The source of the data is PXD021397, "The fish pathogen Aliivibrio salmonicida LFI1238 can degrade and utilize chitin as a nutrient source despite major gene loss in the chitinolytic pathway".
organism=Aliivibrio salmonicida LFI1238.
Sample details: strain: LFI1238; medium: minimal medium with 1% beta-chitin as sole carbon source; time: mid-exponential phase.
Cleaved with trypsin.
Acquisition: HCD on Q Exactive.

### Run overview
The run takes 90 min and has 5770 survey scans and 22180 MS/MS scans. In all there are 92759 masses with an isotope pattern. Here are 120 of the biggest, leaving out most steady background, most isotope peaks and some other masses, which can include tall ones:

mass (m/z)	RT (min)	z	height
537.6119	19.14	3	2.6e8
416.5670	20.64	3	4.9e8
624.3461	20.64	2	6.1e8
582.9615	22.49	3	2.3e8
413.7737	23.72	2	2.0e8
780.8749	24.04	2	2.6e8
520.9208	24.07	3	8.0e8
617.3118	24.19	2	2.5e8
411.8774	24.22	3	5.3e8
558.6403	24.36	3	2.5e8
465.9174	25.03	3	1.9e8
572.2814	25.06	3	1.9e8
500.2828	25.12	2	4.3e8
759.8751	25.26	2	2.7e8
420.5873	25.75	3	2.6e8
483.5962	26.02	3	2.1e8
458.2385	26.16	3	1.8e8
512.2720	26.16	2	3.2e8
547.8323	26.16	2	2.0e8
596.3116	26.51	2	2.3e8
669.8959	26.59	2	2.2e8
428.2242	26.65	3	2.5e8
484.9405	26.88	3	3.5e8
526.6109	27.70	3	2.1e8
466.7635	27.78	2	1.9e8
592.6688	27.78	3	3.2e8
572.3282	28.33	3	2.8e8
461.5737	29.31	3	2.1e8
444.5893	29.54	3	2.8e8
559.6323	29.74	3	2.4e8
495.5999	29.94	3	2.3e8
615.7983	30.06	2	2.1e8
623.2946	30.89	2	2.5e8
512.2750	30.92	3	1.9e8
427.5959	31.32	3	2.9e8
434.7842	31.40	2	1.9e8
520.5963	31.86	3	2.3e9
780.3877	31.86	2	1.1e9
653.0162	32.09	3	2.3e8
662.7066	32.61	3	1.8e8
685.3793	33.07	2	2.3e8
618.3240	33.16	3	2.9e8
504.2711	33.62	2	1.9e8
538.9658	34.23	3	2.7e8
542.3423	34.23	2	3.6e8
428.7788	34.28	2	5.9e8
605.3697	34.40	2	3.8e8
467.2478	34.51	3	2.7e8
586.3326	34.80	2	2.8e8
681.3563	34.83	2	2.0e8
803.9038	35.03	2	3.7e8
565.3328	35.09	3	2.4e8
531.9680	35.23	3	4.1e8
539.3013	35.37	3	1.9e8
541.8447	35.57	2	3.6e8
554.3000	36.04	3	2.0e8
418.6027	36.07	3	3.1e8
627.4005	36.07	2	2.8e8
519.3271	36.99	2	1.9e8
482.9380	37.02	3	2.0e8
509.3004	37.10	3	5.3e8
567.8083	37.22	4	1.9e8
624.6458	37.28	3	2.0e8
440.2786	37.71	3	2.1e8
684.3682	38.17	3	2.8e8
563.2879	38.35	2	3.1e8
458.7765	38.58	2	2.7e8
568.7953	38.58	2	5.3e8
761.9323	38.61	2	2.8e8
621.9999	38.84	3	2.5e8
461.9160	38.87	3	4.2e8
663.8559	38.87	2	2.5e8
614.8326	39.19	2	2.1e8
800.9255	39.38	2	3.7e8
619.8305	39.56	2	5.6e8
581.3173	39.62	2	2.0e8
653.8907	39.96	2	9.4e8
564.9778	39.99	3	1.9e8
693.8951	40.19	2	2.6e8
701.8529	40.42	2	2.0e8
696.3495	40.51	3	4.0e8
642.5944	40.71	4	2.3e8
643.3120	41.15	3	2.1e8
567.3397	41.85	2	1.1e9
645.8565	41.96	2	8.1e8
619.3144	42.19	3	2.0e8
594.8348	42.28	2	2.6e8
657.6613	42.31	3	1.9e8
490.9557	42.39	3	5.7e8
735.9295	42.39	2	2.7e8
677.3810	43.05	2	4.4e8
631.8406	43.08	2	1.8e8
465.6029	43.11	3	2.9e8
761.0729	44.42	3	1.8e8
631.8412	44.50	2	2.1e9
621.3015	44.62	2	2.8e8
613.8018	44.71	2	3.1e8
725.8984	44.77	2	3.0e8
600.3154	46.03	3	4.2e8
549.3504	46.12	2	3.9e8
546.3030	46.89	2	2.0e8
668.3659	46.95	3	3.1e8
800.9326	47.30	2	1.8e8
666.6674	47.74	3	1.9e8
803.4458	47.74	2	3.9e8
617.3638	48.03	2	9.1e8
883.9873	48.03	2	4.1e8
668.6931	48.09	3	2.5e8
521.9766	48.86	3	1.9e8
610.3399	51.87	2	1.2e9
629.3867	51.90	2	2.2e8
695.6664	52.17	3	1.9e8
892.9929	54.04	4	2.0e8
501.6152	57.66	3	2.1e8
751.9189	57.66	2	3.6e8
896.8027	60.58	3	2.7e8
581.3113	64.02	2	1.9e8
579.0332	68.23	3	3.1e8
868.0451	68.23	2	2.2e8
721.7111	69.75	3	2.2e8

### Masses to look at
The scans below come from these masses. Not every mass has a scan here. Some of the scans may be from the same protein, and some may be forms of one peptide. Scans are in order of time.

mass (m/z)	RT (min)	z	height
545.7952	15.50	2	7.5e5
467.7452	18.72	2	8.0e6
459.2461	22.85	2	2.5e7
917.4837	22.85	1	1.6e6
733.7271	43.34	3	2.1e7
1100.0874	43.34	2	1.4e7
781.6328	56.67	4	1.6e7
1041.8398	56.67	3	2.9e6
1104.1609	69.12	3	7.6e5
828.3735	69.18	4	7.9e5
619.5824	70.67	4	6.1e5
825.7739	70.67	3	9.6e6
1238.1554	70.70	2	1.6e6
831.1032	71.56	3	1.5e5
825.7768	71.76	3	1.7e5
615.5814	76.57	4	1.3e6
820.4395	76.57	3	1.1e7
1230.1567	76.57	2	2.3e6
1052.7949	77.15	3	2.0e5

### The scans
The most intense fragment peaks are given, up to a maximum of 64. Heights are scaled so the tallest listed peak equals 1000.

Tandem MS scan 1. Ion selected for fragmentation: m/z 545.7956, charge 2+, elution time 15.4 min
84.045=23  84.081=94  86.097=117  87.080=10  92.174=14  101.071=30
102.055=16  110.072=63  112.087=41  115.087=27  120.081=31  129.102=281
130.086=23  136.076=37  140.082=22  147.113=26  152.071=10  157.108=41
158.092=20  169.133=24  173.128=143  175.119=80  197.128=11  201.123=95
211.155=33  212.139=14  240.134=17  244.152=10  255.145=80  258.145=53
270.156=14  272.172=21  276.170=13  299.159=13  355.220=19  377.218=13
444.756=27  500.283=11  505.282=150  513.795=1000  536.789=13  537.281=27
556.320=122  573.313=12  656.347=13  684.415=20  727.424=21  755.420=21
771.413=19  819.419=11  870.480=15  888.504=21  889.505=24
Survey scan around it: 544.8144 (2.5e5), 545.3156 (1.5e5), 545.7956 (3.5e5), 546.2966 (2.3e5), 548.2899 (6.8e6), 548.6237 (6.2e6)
Labelled peaks: 513.80 precursor-CH4SO^2 | 175.12 y(1) | 255.15 y(2)-NH3 | 157.11 y(1)-H2O | 112.09 imm R-NH3 | 136.08 imm Y | 537.28 precursor-NH3^2 | 272.17 y(2) | 755.42 b(7)-CH4SO | 158.09 y(1)-NH3 | 771.41 y(7)-CH4SO | 870.48 y(8)-CH4SO | 656.35 b(6)-CH4SO | 536.79 precursor-H2O^2 | 573.31 b(5) | 819.42 b(7)
Call: RVGPYM[+15.9949]VPR - good, 90%
From: 3-oxoacyl-[acyl-carrier-protein] synthase 1 (fabB, B6EIW2)
Likely interfering peptide: TVGFKPAGGVR, 2+, precursor 544.81. Ions: 201.12 b(2) | 258.15 b(3) | 556.32 y(6) | 684.42 y(7) | 888.50 y(9)

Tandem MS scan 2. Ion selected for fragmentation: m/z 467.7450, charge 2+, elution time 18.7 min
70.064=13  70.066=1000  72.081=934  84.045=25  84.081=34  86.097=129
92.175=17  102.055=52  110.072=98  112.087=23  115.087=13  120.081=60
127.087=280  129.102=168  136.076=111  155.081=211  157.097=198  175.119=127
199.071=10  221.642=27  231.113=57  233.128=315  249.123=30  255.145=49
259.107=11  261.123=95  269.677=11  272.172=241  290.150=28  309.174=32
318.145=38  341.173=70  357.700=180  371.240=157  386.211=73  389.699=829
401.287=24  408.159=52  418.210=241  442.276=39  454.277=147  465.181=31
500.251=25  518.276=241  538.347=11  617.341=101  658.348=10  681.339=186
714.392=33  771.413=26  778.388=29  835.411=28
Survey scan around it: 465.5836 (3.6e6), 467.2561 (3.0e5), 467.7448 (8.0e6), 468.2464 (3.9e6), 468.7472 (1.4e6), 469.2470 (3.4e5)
Labelled peaks: 70.07 imm P | 72.08 imm V | 389.70 y(6)^2 | 233.13 internal PY-CO | 127.09 internal GP-CO | 272.17 y(2) | 418.21 y(7)^2 | 518.28 y(4) | 155.08 internal GP | 157.10 b(2) | 681.34 y(5) | 357.70 y(6)-CH4SO^2 | 129.10 a(2) | 371.24 y(3) | 454.28 y(4)-CH4SO | 175.12 y(1) | 136.08 imm Y | 617.34 y(5)-CH4SO | 261.12 internal PY | 386.21 y(7)-CH4SO^2 | 341.17 y(5)^2 | 408.16 internal PYM[+15.9949] | 255.15 y(2)-NH3 | 318.15 internal GPY | 714.39 y(6)-CH4SO | 309.17 y(5)-CH4SO^2 | 465.18 internal GPYM[+15.9949] | 778.39 y(6) | 835.41 y(7) | 771.41 y(7)-CH4SO | 500.25 b(5)-CH4SO | 112.09 imm R-NH3
Call: VGPYM[+15.9949]VPR - firm, 99%
From: 3-oxoacyl-[acyl-carrier-protein] synthase 1 (fabB, B6EIW2)

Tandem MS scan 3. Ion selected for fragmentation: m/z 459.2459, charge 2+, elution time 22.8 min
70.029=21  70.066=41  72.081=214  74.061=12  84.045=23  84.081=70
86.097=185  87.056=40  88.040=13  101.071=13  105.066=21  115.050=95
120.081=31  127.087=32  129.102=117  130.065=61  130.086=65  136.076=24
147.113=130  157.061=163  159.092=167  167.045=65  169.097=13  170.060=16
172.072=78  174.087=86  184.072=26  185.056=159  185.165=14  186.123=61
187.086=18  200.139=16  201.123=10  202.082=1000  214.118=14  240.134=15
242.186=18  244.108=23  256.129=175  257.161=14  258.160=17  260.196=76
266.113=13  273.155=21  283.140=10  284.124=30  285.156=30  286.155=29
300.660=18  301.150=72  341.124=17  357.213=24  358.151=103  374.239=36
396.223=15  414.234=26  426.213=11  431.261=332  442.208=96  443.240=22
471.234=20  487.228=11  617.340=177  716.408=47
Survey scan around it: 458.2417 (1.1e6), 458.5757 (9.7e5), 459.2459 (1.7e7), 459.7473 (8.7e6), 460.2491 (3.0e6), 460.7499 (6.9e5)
Labelled peaks: 202.08 b(2) | 431.26 y(4) | 72.08 imm V | 86.10 imm L/I | 617.34 y(5) | 159.09 imm W | 185.06 b(2)-NH3 | 147.11 y(1) | 129.10 y(1)-H2O | 358.15 internal WGN | 174.09 a(2) | 172.07 internal GN | 260.20 y(2) | 301.15 b(3) | 84.08 imm K-NH3 | 130.09 y(1)-NH3 | 186.12 internal NV-CO | 716.41 y(6) | 87.06 imm N | 374.24 y(3) | 285.16 internal GNL | 284.12 b(3)-NH3 | 286.16 internal VW | 414.23 y(4)-NH3 | 184.07 b(2)-H2O | 357.21 y(3)-NH3 | 244.11 internal WG | 273.16 a(3) | 471.23 internal WGNL | 300.66 y(5)-NH3^2 | 242.19 y(2)-H2O | 258.16 internal VW-CO | 214.12 internal NV | 487.23 b(4) | 283.14 b(3)-H2O
Call: SNVWGNLK - firm, 99%
From: 3-oxoacyl-[acyl-carrier-protein] synthase 1 (fabB, B6EIW2)

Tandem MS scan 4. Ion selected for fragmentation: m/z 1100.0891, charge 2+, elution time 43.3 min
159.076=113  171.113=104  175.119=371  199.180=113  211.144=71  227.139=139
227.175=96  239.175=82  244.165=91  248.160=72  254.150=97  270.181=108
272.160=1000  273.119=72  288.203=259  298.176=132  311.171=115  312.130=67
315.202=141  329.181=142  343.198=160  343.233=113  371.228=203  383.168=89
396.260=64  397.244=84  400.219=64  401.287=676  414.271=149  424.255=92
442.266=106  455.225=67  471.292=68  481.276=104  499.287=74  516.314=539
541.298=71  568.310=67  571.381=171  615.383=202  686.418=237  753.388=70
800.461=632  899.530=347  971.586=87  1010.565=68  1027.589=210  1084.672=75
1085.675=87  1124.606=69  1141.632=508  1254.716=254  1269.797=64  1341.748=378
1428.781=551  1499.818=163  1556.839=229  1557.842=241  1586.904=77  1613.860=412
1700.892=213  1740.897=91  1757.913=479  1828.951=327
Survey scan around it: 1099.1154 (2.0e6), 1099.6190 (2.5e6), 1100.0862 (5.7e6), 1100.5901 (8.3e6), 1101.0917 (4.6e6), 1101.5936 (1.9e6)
Labelled peaks: 272.16 b(3) | 401.29 y(3) | 800.46 y(7) | 1428.78 y(13) | 516.31 y(4) | 1141.63 y(10) | 1757.91 y(18) | 1613.86 y(16) | 1341.75 y(12) | 175.12 y(1) | 899.53 y(8) | 1828.95 y(19) | 288.20 y(2) | 1254.72 y(11) | 1557.84 y(15) iso1 | 686.42 y(6) | 1556.84 y(15) | 1700.89 y(17) | 1027.59 y(9) | 371.23 b(4) | 615.38 y(5) | 1499.82 y(14) | 414.27 a(5) | 343.23 a(4) | 159.08 b(2) | 199.18 internal IL-CO | 270.18 internal GIV | 442.27 b(5) | 171.11 internal GI | 481.28 b(6)-H2O | 254.15 b(3)-H2O | 227.18 internal IL | 424.26 b(5)-H2O | 244.17 a(3) | 1740.90 y(18)-NH3 | 499.29 b(6) | 273.12 internal AGSG | 753.39 b(10)-H2O | 1124.61 y(10)-NH3 | 1010.57 y(9)-NH3 | 471.29 a(6) | 568.31 b(7)-H2O
Call: TGIVAGSGGASSLNQVNAVDILR - firm, 99%
From: 3-oxoacyl-[acyl-carrier-protein] synthase 1 (fabB, B6EIW2)

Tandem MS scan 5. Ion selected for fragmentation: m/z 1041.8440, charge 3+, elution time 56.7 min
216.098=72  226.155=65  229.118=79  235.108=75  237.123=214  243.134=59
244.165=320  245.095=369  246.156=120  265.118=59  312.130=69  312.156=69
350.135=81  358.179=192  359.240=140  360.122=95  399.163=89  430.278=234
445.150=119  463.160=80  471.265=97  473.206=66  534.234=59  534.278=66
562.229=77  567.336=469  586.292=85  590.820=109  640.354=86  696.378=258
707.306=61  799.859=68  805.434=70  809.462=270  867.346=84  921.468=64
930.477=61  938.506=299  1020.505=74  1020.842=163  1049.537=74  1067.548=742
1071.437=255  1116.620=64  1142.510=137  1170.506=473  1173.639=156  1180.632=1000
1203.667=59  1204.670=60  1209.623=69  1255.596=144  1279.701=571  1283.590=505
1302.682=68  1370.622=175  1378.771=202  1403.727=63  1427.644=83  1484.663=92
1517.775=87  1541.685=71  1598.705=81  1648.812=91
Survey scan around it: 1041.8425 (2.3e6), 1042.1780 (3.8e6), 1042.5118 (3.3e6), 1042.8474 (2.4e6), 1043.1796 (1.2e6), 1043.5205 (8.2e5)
Labelled peaks: 1180.63 y(10) | 1067.55 y(9) | 1279.70 y(11) | 1283.59 b(11) | 1170.51 b(10) | 567.34 y(5) | 938.51 y(8) | 809.46 y(7) | 696.38 y(6) | 1071.44 b(9) | 430.28 y(4) | 237.12 a(2) | 1378.77 y(12) | 1370.62 b(12) | 1020.84 precursor-CH4SO^3 iso1 | 1255.60 a(11) | 359.24 y(3) | 1142.51 a(10) | 246.16 y(2) | 590.82 y(10)^2 | 1484.66 b(14) | 640.35 y(11)^2 | 867.35 b(7) | 1427.64 b(13) | 1598.71 b(16) | 1020.51 precursor-CH4SO^3 | 1049.54 y(9)-H2O | 1541.69 b(15) | 799.86 b(16)^2 | 534.28 y(9)^2 | 243.13 internal IE | 265.12 b(2)
Call: TYDTDRDGFVISGGGGM[+15.9949]VVIEELEHALAR - firm, 99%
From: 3-oxoacyl-[acyl-carrier-protein] synthase 1 (fabB, B6EIW2)

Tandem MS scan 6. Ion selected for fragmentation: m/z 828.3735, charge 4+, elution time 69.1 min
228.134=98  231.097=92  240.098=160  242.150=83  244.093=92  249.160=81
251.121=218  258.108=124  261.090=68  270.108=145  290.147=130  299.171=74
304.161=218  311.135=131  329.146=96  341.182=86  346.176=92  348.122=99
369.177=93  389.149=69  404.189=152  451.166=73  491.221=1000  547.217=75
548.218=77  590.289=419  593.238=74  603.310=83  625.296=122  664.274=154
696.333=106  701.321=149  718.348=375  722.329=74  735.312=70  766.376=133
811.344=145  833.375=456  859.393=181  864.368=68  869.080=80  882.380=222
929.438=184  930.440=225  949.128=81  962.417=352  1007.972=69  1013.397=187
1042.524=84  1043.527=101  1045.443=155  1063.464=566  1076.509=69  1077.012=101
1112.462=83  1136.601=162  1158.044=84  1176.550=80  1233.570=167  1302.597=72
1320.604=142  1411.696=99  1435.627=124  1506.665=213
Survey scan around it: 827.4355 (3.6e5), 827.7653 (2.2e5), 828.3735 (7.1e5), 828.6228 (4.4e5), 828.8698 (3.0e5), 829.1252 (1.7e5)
Labelled peaks: 491.22 y(4) | 1063.46 y(9) | 833.38 y(7) | 590.29 y(5) | 718.35 y(6) | 962.42 y(8) | 882.38 b(9) | 251.12 a(2) | 1506.67 y(14) | 1233.57 y(11) | 240.10 internal EQ-H2O | 1045.44 b(10) | 664.27 b(7) | 404.19 y(3) | 701.32 y(6)-NH3 | 811.34 b(8) | 1320.60 y(12) | 311.14 internal EQA-H2O | 290.15 y(2) | 1435.63 y(13) | 258.11 internal EQ | 348.12 internal SME | 228.13 internal QV | 329.15 internal EQA | 231.10 internal TE | 244.09 internal DQ | 242.15 internal AVA | 1176.55 y(10) | 299.17 internal QAV | 593.24 b(6) | 451.17 b(4) | 1302.60 y(12)-H2O | 389.15 internal MEQ | 261.09 internal ME | 864.37 b(9)-H2O
Call: FMGDAAAFAYISMEQAVADSGLTEDQVSNDR via the M+1 peak - firm, 98%
From: 3-oxoacyl-[acyl-carrier-protein] synthase 1 (fabB, B6EIW2)

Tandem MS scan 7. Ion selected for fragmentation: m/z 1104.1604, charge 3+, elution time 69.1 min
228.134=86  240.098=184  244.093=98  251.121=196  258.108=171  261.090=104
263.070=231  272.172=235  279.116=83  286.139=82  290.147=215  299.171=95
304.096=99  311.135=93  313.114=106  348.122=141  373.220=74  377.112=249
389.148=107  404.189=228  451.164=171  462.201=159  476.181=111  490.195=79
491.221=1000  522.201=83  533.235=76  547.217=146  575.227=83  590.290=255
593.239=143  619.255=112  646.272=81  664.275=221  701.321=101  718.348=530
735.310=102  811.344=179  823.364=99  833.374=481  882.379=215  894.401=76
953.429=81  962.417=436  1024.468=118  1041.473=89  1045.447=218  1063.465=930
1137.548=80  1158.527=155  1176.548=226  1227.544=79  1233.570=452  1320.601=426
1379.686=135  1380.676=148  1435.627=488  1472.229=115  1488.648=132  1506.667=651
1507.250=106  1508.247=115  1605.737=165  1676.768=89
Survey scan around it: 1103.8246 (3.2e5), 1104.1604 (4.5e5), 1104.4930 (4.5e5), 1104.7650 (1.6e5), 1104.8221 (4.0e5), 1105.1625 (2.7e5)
Labelled peaks: 491.22 y(4) | 1063.47 y(9) | 1506.67 y(14) | 718.35 y(6) | 1435.63 y(13) | 833.37 y(7) | 1233.57 y(11) | 962.42 y(8) | 1320.60 y(12) | 590.29 y(5) | 404.19 y(3) | 1176.55 y(10) | 664.28 b(7) | 1045.45 b(10) | 882.38 b(9) | 290.15 y(2) | 251.12 a(2) | 240.10 internal EQ-H2O | 811.34 b(8) | 258.11 internal EQ | 451.16 b(4) | 1605.74 y(15) | 1158.53 b(11) | 593.24 b(6) | 348.12 internal SME | 1488.65 y(14)-H2O | 476.18 internal SMEQ | 389.15 internal MEQ | 261.09 internal ME | 701.32 y(6)-NH3 | 304.10 internal MGD | 244.09 internal DQ | 299.17 internal QAV | 1676.77 y(16) | 228.13 internal QV | 522.20 b(5) | 575.23 b(6)-H2O | 279.12 b(2) | 286.14 internal VAD | 1227.54 b(12)-H2O | 894.40 y(17)-NH3^2
Call: FMGDAAAFAYISMEQAVADSGLTEDQVSNDR via the M+1 peak - firm, 98%
From: 3-oxoacyl-[acyl-carrier-protein] synthase 1 (fabB, B6EIW2)

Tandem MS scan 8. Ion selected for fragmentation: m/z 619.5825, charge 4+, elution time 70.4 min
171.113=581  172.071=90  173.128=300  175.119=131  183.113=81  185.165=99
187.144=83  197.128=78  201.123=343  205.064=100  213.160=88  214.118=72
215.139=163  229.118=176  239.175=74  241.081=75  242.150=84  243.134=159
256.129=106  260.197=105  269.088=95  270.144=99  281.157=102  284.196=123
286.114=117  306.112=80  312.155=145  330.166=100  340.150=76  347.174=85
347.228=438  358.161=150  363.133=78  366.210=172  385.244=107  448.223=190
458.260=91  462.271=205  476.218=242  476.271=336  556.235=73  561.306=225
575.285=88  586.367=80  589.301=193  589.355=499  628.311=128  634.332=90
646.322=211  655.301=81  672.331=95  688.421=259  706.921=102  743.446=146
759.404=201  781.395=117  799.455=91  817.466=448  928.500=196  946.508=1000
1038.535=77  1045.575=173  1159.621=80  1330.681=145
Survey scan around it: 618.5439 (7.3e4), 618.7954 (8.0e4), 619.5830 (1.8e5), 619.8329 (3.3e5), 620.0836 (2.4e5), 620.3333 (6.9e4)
Labelled peaks: 946.51 y(8) | 171.11 b(2) | 589.36 y(5) | 817.47 y(7) | 347.23 y(3) | 201.12 internal SI | 476.27 y(4) | 173.13 internal SI-CO | 688.42 y(6) | 561.31 a(6) | 646.32 b(7) | 759.40 b(8) | 928.50 y(8)-H2O | 589.30 b(6) | 229.12 internal VE | 1045.58 y(9) | 215.14 internal IT | 243.13 internal LE | 358.16 internal VEE | 1330.68 y(12) | 312.16 internal LES-H2O | 628.31 b(7)-H2O | 284.20 b(3) | 286.11 internal GNN | 385.24 b(4) | 260.20 y(2) | 330.17 internal LES | 205.06 internal GM[+15.9949] | 185.17 internal VI-CO | 799.46 y(7)-H2O | 458.26 y(4)-H2O | 172.07 internal GN | 213.16 internal VI | 187.14 internal IT-CO | 183.11 internal SI-H2O | 306.11 internal TGM[+15.9949] | 1159.62 y(10) | 197.13 internal IT-H2O | 363.13 internal TGM[+15.9949]G | 340.15 internal VEE-H2O | 214.12 internal NV
Call: AVITGM[+15.9949]GIVSSIGNNVEEVLESLK - firm, 99%
From: 3-oxoacyl-[acyl-carrier-protein] synthase 1 (fabB, B6EIW2)

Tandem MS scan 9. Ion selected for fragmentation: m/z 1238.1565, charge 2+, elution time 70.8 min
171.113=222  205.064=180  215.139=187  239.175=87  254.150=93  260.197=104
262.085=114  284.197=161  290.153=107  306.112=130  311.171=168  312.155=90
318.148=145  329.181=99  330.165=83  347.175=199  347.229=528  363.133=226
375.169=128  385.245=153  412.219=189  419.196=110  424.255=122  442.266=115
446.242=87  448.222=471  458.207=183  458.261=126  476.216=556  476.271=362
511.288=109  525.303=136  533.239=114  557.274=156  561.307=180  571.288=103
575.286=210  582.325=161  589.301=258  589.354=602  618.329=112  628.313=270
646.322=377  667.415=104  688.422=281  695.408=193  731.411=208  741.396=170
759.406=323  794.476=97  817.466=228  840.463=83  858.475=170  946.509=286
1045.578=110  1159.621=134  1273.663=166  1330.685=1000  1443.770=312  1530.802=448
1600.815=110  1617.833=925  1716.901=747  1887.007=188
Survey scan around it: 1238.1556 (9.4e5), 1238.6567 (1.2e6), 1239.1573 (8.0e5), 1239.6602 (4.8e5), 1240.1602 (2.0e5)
Same neutral mass as scan 8, in a different charge state and at about the same time. Recurring here: scan 8's y(4), y(5), y(6), y(7), y(8), y(9), y(10) and y(12).
Labelled peaks: 1330.69 y(12) | 1617.83 y(15) | 1716.90 y(16) | 589.35 y(5) | 347.23 y(3) | 1530.80 y(14) | 646.32 b(7) | 476.27 y(4) | 759.41 b(8) | 1443.77 y(13) | 946.51 y(8) | 688.42 y(6) | 628.31 b(7)-H2O | 589.30 b(6) | 817.47 y(7) | 363.13 internal TGM[+15.9949]G | 171.11 b(2) | 731.41 a(8) | 695.41 b(8)-CH4SO | 1887.01 y(18) | 215.14 internal IT | 205.06 internal GM[+15.9949] | 561.31 a(6) | 858.48 b(9) | 741.40 b(8)-H2O | 1273.66 y(11) | 582.33 b(7)-CH4SO | 284.20 b(3) | 385.25 b(4) | 318.15 internal M[+15.9949]GI | 525.30 b(6)-CH4SO | 1159.62 y(10) | 306.11 internal TGM[+15.9949] | 375.17 internal GM[+15.9949]GI | 458.26 y(4)-H2O | 424.26 b(5)-H2O | 442.27 b(5) | 262.09 internal GM[+15.9949]G | 618.33 a(7) | 1600.82 y(15)-NH3 | 1045.58 y(9) | 419.20 internal ITGM[+15.9949] | 260.20 y(2) | 571.29 b(6)-H2O | 794.48 b(9)-CH4SO | 312.16 internal LES-H2O | 330.17 internal LES | 840.46 b(9)-H2O
Call: AVITGM[+15.9949]GIVSSIGNNVEEVLESLK - firm, 99%
From: 3-oxoacyl-[acyl-carrier-protein] synthase 1 (fabB, B6EIW2)

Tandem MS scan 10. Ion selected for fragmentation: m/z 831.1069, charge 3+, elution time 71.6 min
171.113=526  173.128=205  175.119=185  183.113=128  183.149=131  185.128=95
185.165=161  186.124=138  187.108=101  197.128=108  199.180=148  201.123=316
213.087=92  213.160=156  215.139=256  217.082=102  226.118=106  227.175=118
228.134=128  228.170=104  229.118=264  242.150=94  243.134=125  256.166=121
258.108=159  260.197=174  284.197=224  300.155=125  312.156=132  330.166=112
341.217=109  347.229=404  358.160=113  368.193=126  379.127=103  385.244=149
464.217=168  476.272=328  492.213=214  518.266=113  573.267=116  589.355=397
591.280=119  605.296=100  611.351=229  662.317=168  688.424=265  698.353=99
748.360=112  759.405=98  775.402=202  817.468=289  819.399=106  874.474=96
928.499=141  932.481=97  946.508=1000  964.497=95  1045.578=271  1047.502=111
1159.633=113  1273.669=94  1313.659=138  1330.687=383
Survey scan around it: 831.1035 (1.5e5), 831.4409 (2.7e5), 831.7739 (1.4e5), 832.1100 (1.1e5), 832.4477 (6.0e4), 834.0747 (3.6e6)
Relative to scan 8, this peptide measures about 16.00 Da heavier. Shared peaks include scan 8's y(3), y(4), y(5), y(6), y(7), y(8), y(9) and y(12). Shifted by that mass: that scan's b(6) to 605.30, b(7) to 662.32, b(8) to 775.40.
Labelled peaks: 946.51 y(8) | 171.11 b(2) | 347.23 y(3) | 589.36 y(5) | 1330.69 y(12) | 476.27 y(4) | 201.12 internal SI | 817.47 y(7) | 1045.58 y(9) | 688.42 y(6) | 229.12 internal VE | 215.14 internal IT | 284.20 b(3) | 173.13 internal SI-CO | 775.40 b(8) | 260.20 y(2) | 662.32 b(7) | 185.17 internal VI-CO | 213.16 internal VI | 385.24 b(4) | 928.50 y(8)-H2O | 1313.66 y(12)-NH3 | 312.16 internal LES-H2O | 183.11 internal SI-H2O | 243.13 internal LE | 358.16 internal VEE | 330.17 internal LES | 197.13 internal IT-H2O | 379.13 internal TGM[+31.9898]G | 217.08 internal ES | 187.11 internal VS | 605.30 b(6) | 874.47 b(9) | 1273.67 y(11)
Call: AVITGM[+31.9898]GIVSSIGNNVEEVLESLK - good, 90%
From: 3-oxoacyl-[acyl-carrier-protein] synthase 1 (fabB, B6EIW2)

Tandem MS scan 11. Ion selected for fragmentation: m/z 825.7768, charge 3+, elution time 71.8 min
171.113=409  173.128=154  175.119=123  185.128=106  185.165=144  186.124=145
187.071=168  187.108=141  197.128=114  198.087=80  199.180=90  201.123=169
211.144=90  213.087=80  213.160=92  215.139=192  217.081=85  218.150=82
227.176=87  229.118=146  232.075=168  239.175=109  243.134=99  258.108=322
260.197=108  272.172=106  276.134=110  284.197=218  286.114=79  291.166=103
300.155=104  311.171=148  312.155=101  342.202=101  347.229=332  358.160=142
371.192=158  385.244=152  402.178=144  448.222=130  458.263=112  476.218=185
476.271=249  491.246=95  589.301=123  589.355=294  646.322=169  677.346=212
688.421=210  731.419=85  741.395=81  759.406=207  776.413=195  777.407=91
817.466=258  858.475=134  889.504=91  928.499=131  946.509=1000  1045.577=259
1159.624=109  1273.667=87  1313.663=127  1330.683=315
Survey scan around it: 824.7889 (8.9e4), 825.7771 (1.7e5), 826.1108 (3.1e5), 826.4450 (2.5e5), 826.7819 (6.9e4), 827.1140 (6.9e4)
Same neutral mass as scan 8, at another charge. The peaks in common include scan 8's y(4), y(5), y(6), y(7), y(8), y(9), y(10) and y(12).
Labelled peaks: 946.51 y(8) | 171.11 b(2) | 347.23 y(3) | 1330.68 y(12) | 589.36 y(5) | 1045.58 y(9) | 817.47 y(7) | 476.27 y(4) | 284.20 b(3) | 688.42 y(6) | 759.41 b(8) | 215.14 internal IT | 646.32 b(7) | 201.12 internal SI | 173.13 internal SI-CO | 385.24 b(4) | 229.12 internal VE | 185.17 internal VI-CO | 358.16 internal VEE | 187.11 internal VS | 858.48 b(9) | 928.50 y(8)-H2O | 1313.66 y(12)-NH3 | 589.30 b(6) | 197.13 internal IT-H2O | 458.26 y(4)-H2O | 1159.62 y(10) | 260.20 y(2) | 342.20 internal EVL | 243.13 internal LE | 213.16 internal VI | 1273.67 y(11) | 217.08 internal ES | 741.40 b(8)-H2O | 286.11 internal GNN
Call: AVITGM[+15.9949]GIVSSIGNNVEEVLESLK - good, 90%
From: 3-oxoacyl-[acyl-carrier-protein] synthase 1 (fabB, B6EIW2)

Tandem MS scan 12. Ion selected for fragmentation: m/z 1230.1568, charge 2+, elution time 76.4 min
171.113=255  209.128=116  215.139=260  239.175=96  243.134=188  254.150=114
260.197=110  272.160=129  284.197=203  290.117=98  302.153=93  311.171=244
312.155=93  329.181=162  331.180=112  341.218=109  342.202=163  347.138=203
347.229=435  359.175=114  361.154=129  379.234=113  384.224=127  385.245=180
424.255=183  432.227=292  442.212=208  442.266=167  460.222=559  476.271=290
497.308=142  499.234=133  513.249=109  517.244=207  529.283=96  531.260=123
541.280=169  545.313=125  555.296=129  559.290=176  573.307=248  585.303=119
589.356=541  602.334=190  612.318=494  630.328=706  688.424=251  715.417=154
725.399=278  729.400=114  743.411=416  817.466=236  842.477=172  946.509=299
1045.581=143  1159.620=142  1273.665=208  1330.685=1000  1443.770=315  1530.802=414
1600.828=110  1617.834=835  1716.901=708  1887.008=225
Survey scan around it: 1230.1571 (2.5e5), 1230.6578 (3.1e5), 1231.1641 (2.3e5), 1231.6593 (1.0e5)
Relative to scan 9, this peptide measures about 16.00 Da lighter. The peaks in common include that scan's y(10), y(11), y(12), y(13), y(14), y(15), y(16) and y(18). Moved by the same mass: scan 9's b(6) to 573.31, b(7) to 630.33, b(8) to 743.41, b(9) to 842.48.
Labelled peaks: 1330.69 y(12) | 1617.83 y(15) | 1716.90 y(16) | 630.33 b(7) | 589.36 y(5) | 612.32 b(7)-H2O | 347.23 y(3) | 743.41 b(8) | 1530.80 y(14) | 1443.77 y(13) | 946.51 y(8) | 476.27 y(4) | 725.40 b(8)-H2O | 215.14 internal IT | 171.11 b(2) | 688.42 y(6) | 573.31 b(6) | 817.47 y(7) | 1887.01 y(18) | 1273.67 y(11) | 347.14 internal TGMG | 284.20 b(3) | 602.33 a(7) | 243.13 internal LE | 424.26 b(5)-H2O | 385.25 b(4) | 842.48 b(9) | 442.27 b(5) | 342.20 internal EVL | 715.42 a(8) | 1045.58 y(9) | 1159.62 y(10) | 555.30 b(6)-H2O | 272.16 internal ITG | 545.31 a(6) | 254.15 internal ITG-H2O | 359.18 internal GMGI | 260.20 y(2) | 290.12 internal TGM | 302.15 internal MGI
Call: AVITGMGIVSSIGNNVEEVLESLK - firm, 99%
From: 3-oxoacyl-[acyl-carrier-protein] synthase 1 (fabB, B6EIW2)

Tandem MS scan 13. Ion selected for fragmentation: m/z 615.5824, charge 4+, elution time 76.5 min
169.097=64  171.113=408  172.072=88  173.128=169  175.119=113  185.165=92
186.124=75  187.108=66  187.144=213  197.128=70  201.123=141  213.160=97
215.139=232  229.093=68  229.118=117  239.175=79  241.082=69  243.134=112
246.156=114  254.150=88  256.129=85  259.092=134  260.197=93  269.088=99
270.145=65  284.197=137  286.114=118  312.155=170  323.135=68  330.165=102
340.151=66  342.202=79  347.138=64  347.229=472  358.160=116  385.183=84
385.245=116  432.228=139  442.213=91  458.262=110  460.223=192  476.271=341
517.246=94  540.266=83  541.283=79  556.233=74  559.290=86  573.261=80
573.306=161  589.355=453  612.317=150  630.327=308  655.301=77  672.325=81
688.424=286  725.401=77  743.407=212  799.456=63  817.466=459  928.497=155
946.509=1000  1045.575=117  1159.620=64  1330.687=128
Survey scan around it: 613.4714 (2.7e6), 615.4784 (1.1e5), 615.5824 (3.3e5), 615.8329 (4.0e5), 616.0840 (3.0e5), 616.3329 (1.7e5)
Same neutral mass as scan 12, in a different charge state and at about the same time. Shared peaks include that scan's y(4), y(5), y(6), y(7), y(8), y(9), y(10) and y(12).
Labelled peaks: 946.51 y(8) | 347.23 y(3) | 817.47 y(7) | 589.36 y(5) | 171.11 b(2) | 476.27 y(4) | 630.33 b(7) | 688.42 y(6) | 215.14 internal IT | 187.14 internal IT-CO | 743.41 b(8) | 312.16 internal LES-H2O | 173.13 internal SI-CO | 573.31 b(6) | 928.50 y(8)-H2O | 612.32 b(7)-H2O | 201.12 internal SI | 284.20 b(3) | 259.09 internal EE | 1330.69 y(12) | 286.11 internal GNN | 1045.58 y(9) | 229.12 internal VE | 358.16 internal VEE | 385.25 b(4) | 243.13 internal LE | 458.26 y(4)-H2O | 330.17 internal LES | 213.16 internal VI | 260.20 y(2) | 185.17 internal VI-CO | 172.07 internal GN | 385.18 internal GNNV | 342.20 internal EVL | 725.40 b(8)-H2O | 197.13 internal IT-H2O | 241.08 internal EE-H2O | 229.09 internal NN | 187.11 internal VS | 340.15 internal VEE-H2O | 1159.62 y(10) | 347.14 internal TGMG | 169.10 internal VS-H2O | 799.46 y(7)-H2O
Call: AVITGMGIVSSIGNNVEEVLESLK - firm, 99%
From: 3-oxoacyl-[acyl-carrier-protein] synthase 1 (fabB, B6EIW2)

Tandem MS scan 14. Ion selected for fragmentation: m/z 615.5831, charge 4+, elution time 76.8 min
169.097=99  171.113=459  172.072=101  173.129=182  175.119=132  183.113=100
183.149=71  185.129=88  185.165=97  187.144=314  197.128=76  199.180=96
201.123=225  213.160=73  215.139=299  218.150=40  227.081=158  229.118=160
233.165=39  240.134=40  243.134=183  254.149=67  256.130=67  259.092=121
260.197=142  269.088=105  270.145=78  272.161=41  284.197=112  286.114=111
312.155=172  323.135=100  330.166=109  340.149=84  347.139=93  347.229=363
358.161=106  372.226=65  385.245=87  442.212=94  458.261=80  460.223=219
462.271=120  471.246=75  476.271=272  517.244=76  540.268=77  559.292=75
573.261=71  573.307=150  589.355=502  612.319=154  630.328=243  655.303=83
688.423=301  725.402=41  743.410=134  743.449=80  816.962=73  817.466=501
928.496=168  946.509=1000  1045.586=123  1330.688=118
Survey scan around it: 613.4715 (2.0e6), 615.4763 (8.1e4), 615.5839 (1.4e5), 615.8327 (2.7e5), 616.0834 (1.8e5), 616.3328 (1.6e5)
Same precursor as scan 13 and at about the same time. Shared peaks include scan 13's y(3), y(4), y(5), y(6), y(7), y(8), y(9) and y(12).
Labelled peaks: 946.51 y(8) | 589.36 y(5) | 817.47 y(7) | 171.11 b(2) | 347.23 y(3) | 187.14 internal IT-CO | 688.42 y(6) | 215.14 internal IT | 476.27 y(4) | 630.33 b(7) | 201.12 internal SI | 243.13 internal LE | 173.13 internal SI-CO | 312.16 internal LES-H2O | 928.50 y(8)-H2O | 229.12 internal VE | 612.32 b(7)-H2O | 573.31 b(6) | 260.20 y(2) | 743.41 b(8) | 1045.59 y(9) | 259.09 internal EE | 1330.69 y(12) | 284.20 b(3) | 286.11 internal GNN | 330.17 internal LES | 358.16 internal VEE | 172.07 internal GN | 183.11 internal SI-H2O | 185.17 internal VI-CO | 347.14 internal TGMG | 385.25 b(4) | 340.15 internal VEE-H2O | 458.26 y(4)-H2O | 197.13 internal IT-H2O | 471.25 internal EEVL | 213.16 internal VI | 254.15 internal ITG-H2O | 725.40 b(8)-H2O | 272.16 internal ITG
Call: AVITGMGIVSSIGNNVEEVLESLK - firm, 99%
From: 3-oxoacyl-[acyl-carrier-protein] synthase 1 (fabB, B6EIW2)

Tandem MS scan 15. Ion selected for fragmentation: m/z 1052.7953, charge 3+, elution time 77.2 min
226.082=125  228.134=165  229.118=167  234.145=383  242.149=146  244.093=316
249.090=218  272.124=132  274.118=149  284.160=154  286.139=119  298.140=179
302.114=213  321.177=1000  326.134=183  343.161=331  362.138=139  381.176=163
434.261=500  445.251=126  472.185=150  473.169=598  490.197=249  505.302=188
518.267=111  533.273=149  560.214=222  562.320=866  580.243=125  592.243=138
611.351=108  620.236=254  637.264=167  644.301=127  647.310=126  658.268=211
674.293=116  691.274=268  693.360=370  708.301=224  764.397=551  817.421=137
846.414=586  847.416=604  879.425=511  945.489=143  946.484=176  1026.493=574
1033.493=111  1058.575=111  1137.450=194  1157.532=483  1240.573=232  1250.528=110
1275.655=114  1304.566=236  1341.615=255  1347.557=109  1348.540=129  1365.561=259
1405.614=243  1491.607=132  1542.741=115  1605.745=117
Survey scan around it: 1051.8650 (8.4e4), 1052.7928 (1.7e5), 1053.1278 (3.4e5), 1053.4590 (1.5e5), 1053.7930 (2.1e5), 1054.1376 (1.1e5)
Labelled peaks: 321.18 y(3) | 562.32 y(6) | 473.17 b(4)-NH3 | 1026.49 y(10) | 764.40 y(8) | 879.43 y(9) | 434.26 y(4) | 1157.53 y(11) | 234.15 y(2) | 693.36 y(7) | 343.16 b(3) | 244.09 b(2) | 691.27 b(6)-NH3 | 1365.56 b(13) | 1341.62 y(13)-CH4SO | 620.24 b(5)-NH3 | 490.20 b(4) | 1405.61 y(13) | 1304.57 y(12) | 1240.57 y(12)-CH4SO | 708.30 b(6) | 249.09 internal TM[+15.9949] | 302.11 internal DW | 1137.45 b(11) | 505.30 y(5) | 326.13 b(3)-NH3 | 637.26 b(5) | 229.12 internal LD | 472.19 b(4)-H2O | 274.12 internal WS | 242.15 internal GAL | 362.14 internal DVM[+15.9949] | 1348.54 b(13)-NH3 | 644.30 b(6)-CH4SO | 226.08 b(2)-H2O | 1605.75 y(15) | 1250.53 b(12) | 1347.56 b(13)-H2O
Call: QDVM[+15.9949]FAGGGEELDWSLTM[+15.9949]MFDAMGALSSK - firm, 98%
From: 3-oxoacyl-[acyl-carrier-protein] synthase 1 (fabB, B6EIW2)

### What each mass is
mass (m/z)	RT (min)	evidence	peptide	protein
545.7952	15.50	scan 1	RVGPYM[+15.9949]VPR	fabB
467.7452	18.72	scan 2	VGPYM[+15.9949]VPR	fabB
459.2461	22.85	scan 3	SNVWGNLK	fabB
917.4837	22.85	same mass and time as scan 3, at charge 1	SNVWGNLK	fabB
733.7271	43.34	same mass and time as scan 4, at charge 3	TGIVAGSGGASSLNQVNAVDILR	fabB
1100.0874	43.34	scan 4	TGIVAGSGGASSLNQVNAVDILR	fabB
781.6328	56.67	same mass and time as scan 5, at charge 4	TYDTDRDGFVISGGGGM[+15.9949]VVIEELEHALAR	fabB
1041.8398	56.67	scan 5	TYDTDRDGFVISGGGGM[+15.9949]VVIEELEHALAR	fabB
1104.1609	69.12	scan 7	FMGDAAAFAYISMEQAVADSGLTEDQVSNDR via the M+1 peak	fabB
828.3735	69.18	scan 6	FMGDAAAFAYISMEQAVADSGLTEDQVSNDR via the M+1 peak	fabB
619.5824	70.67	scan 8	AVITGM[+15.9949]GIVSSIGNNVEEVLESLK	fabB
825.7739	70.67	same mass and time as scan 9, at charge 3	AVITGM[+15.9949]GIVSSIGNNVEEVLESLK	fabB
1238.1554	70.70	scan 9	AVITGM[+15.9949]GIVSSIGNNVEEVLESLK	fabB
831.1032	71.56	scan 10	AVITGM[+31.9898]GIVSSIGNNVEEVLESLK	fabB
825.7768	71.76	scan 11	AVITGM[+15.9949]GIVSSIGNNVEEVLESLK	fabB
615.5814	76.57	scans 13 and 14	AVITGMGIVSSIGNNVEEVLESLK	fabB
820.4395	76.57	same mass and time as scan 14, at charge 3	AVITGMGIVSSIGNNVEEVLESLK	fabB
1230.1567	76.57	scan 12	AVITGMGIVSSIGNNVEEVLESLK	fabB
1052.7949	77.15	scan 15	QDVM[+15.9949]FAGGGEELDWSLTM[+15.9949]MFDAMGALSSK	fabB

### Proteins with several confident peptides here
- Scans 1, 2, 3, 4, 5, 6, 7, 8, 9, 10, 11, 12, 13, 14 and 15: 8 peptides of 3-oxoacyl-[acyl-carrier-protein] synthase 1 (fabB, B6EIW2). These scans cover residues 4-27, 46-53, 67-120, 126-134, 180-208 and 219-247 of its 403 residues.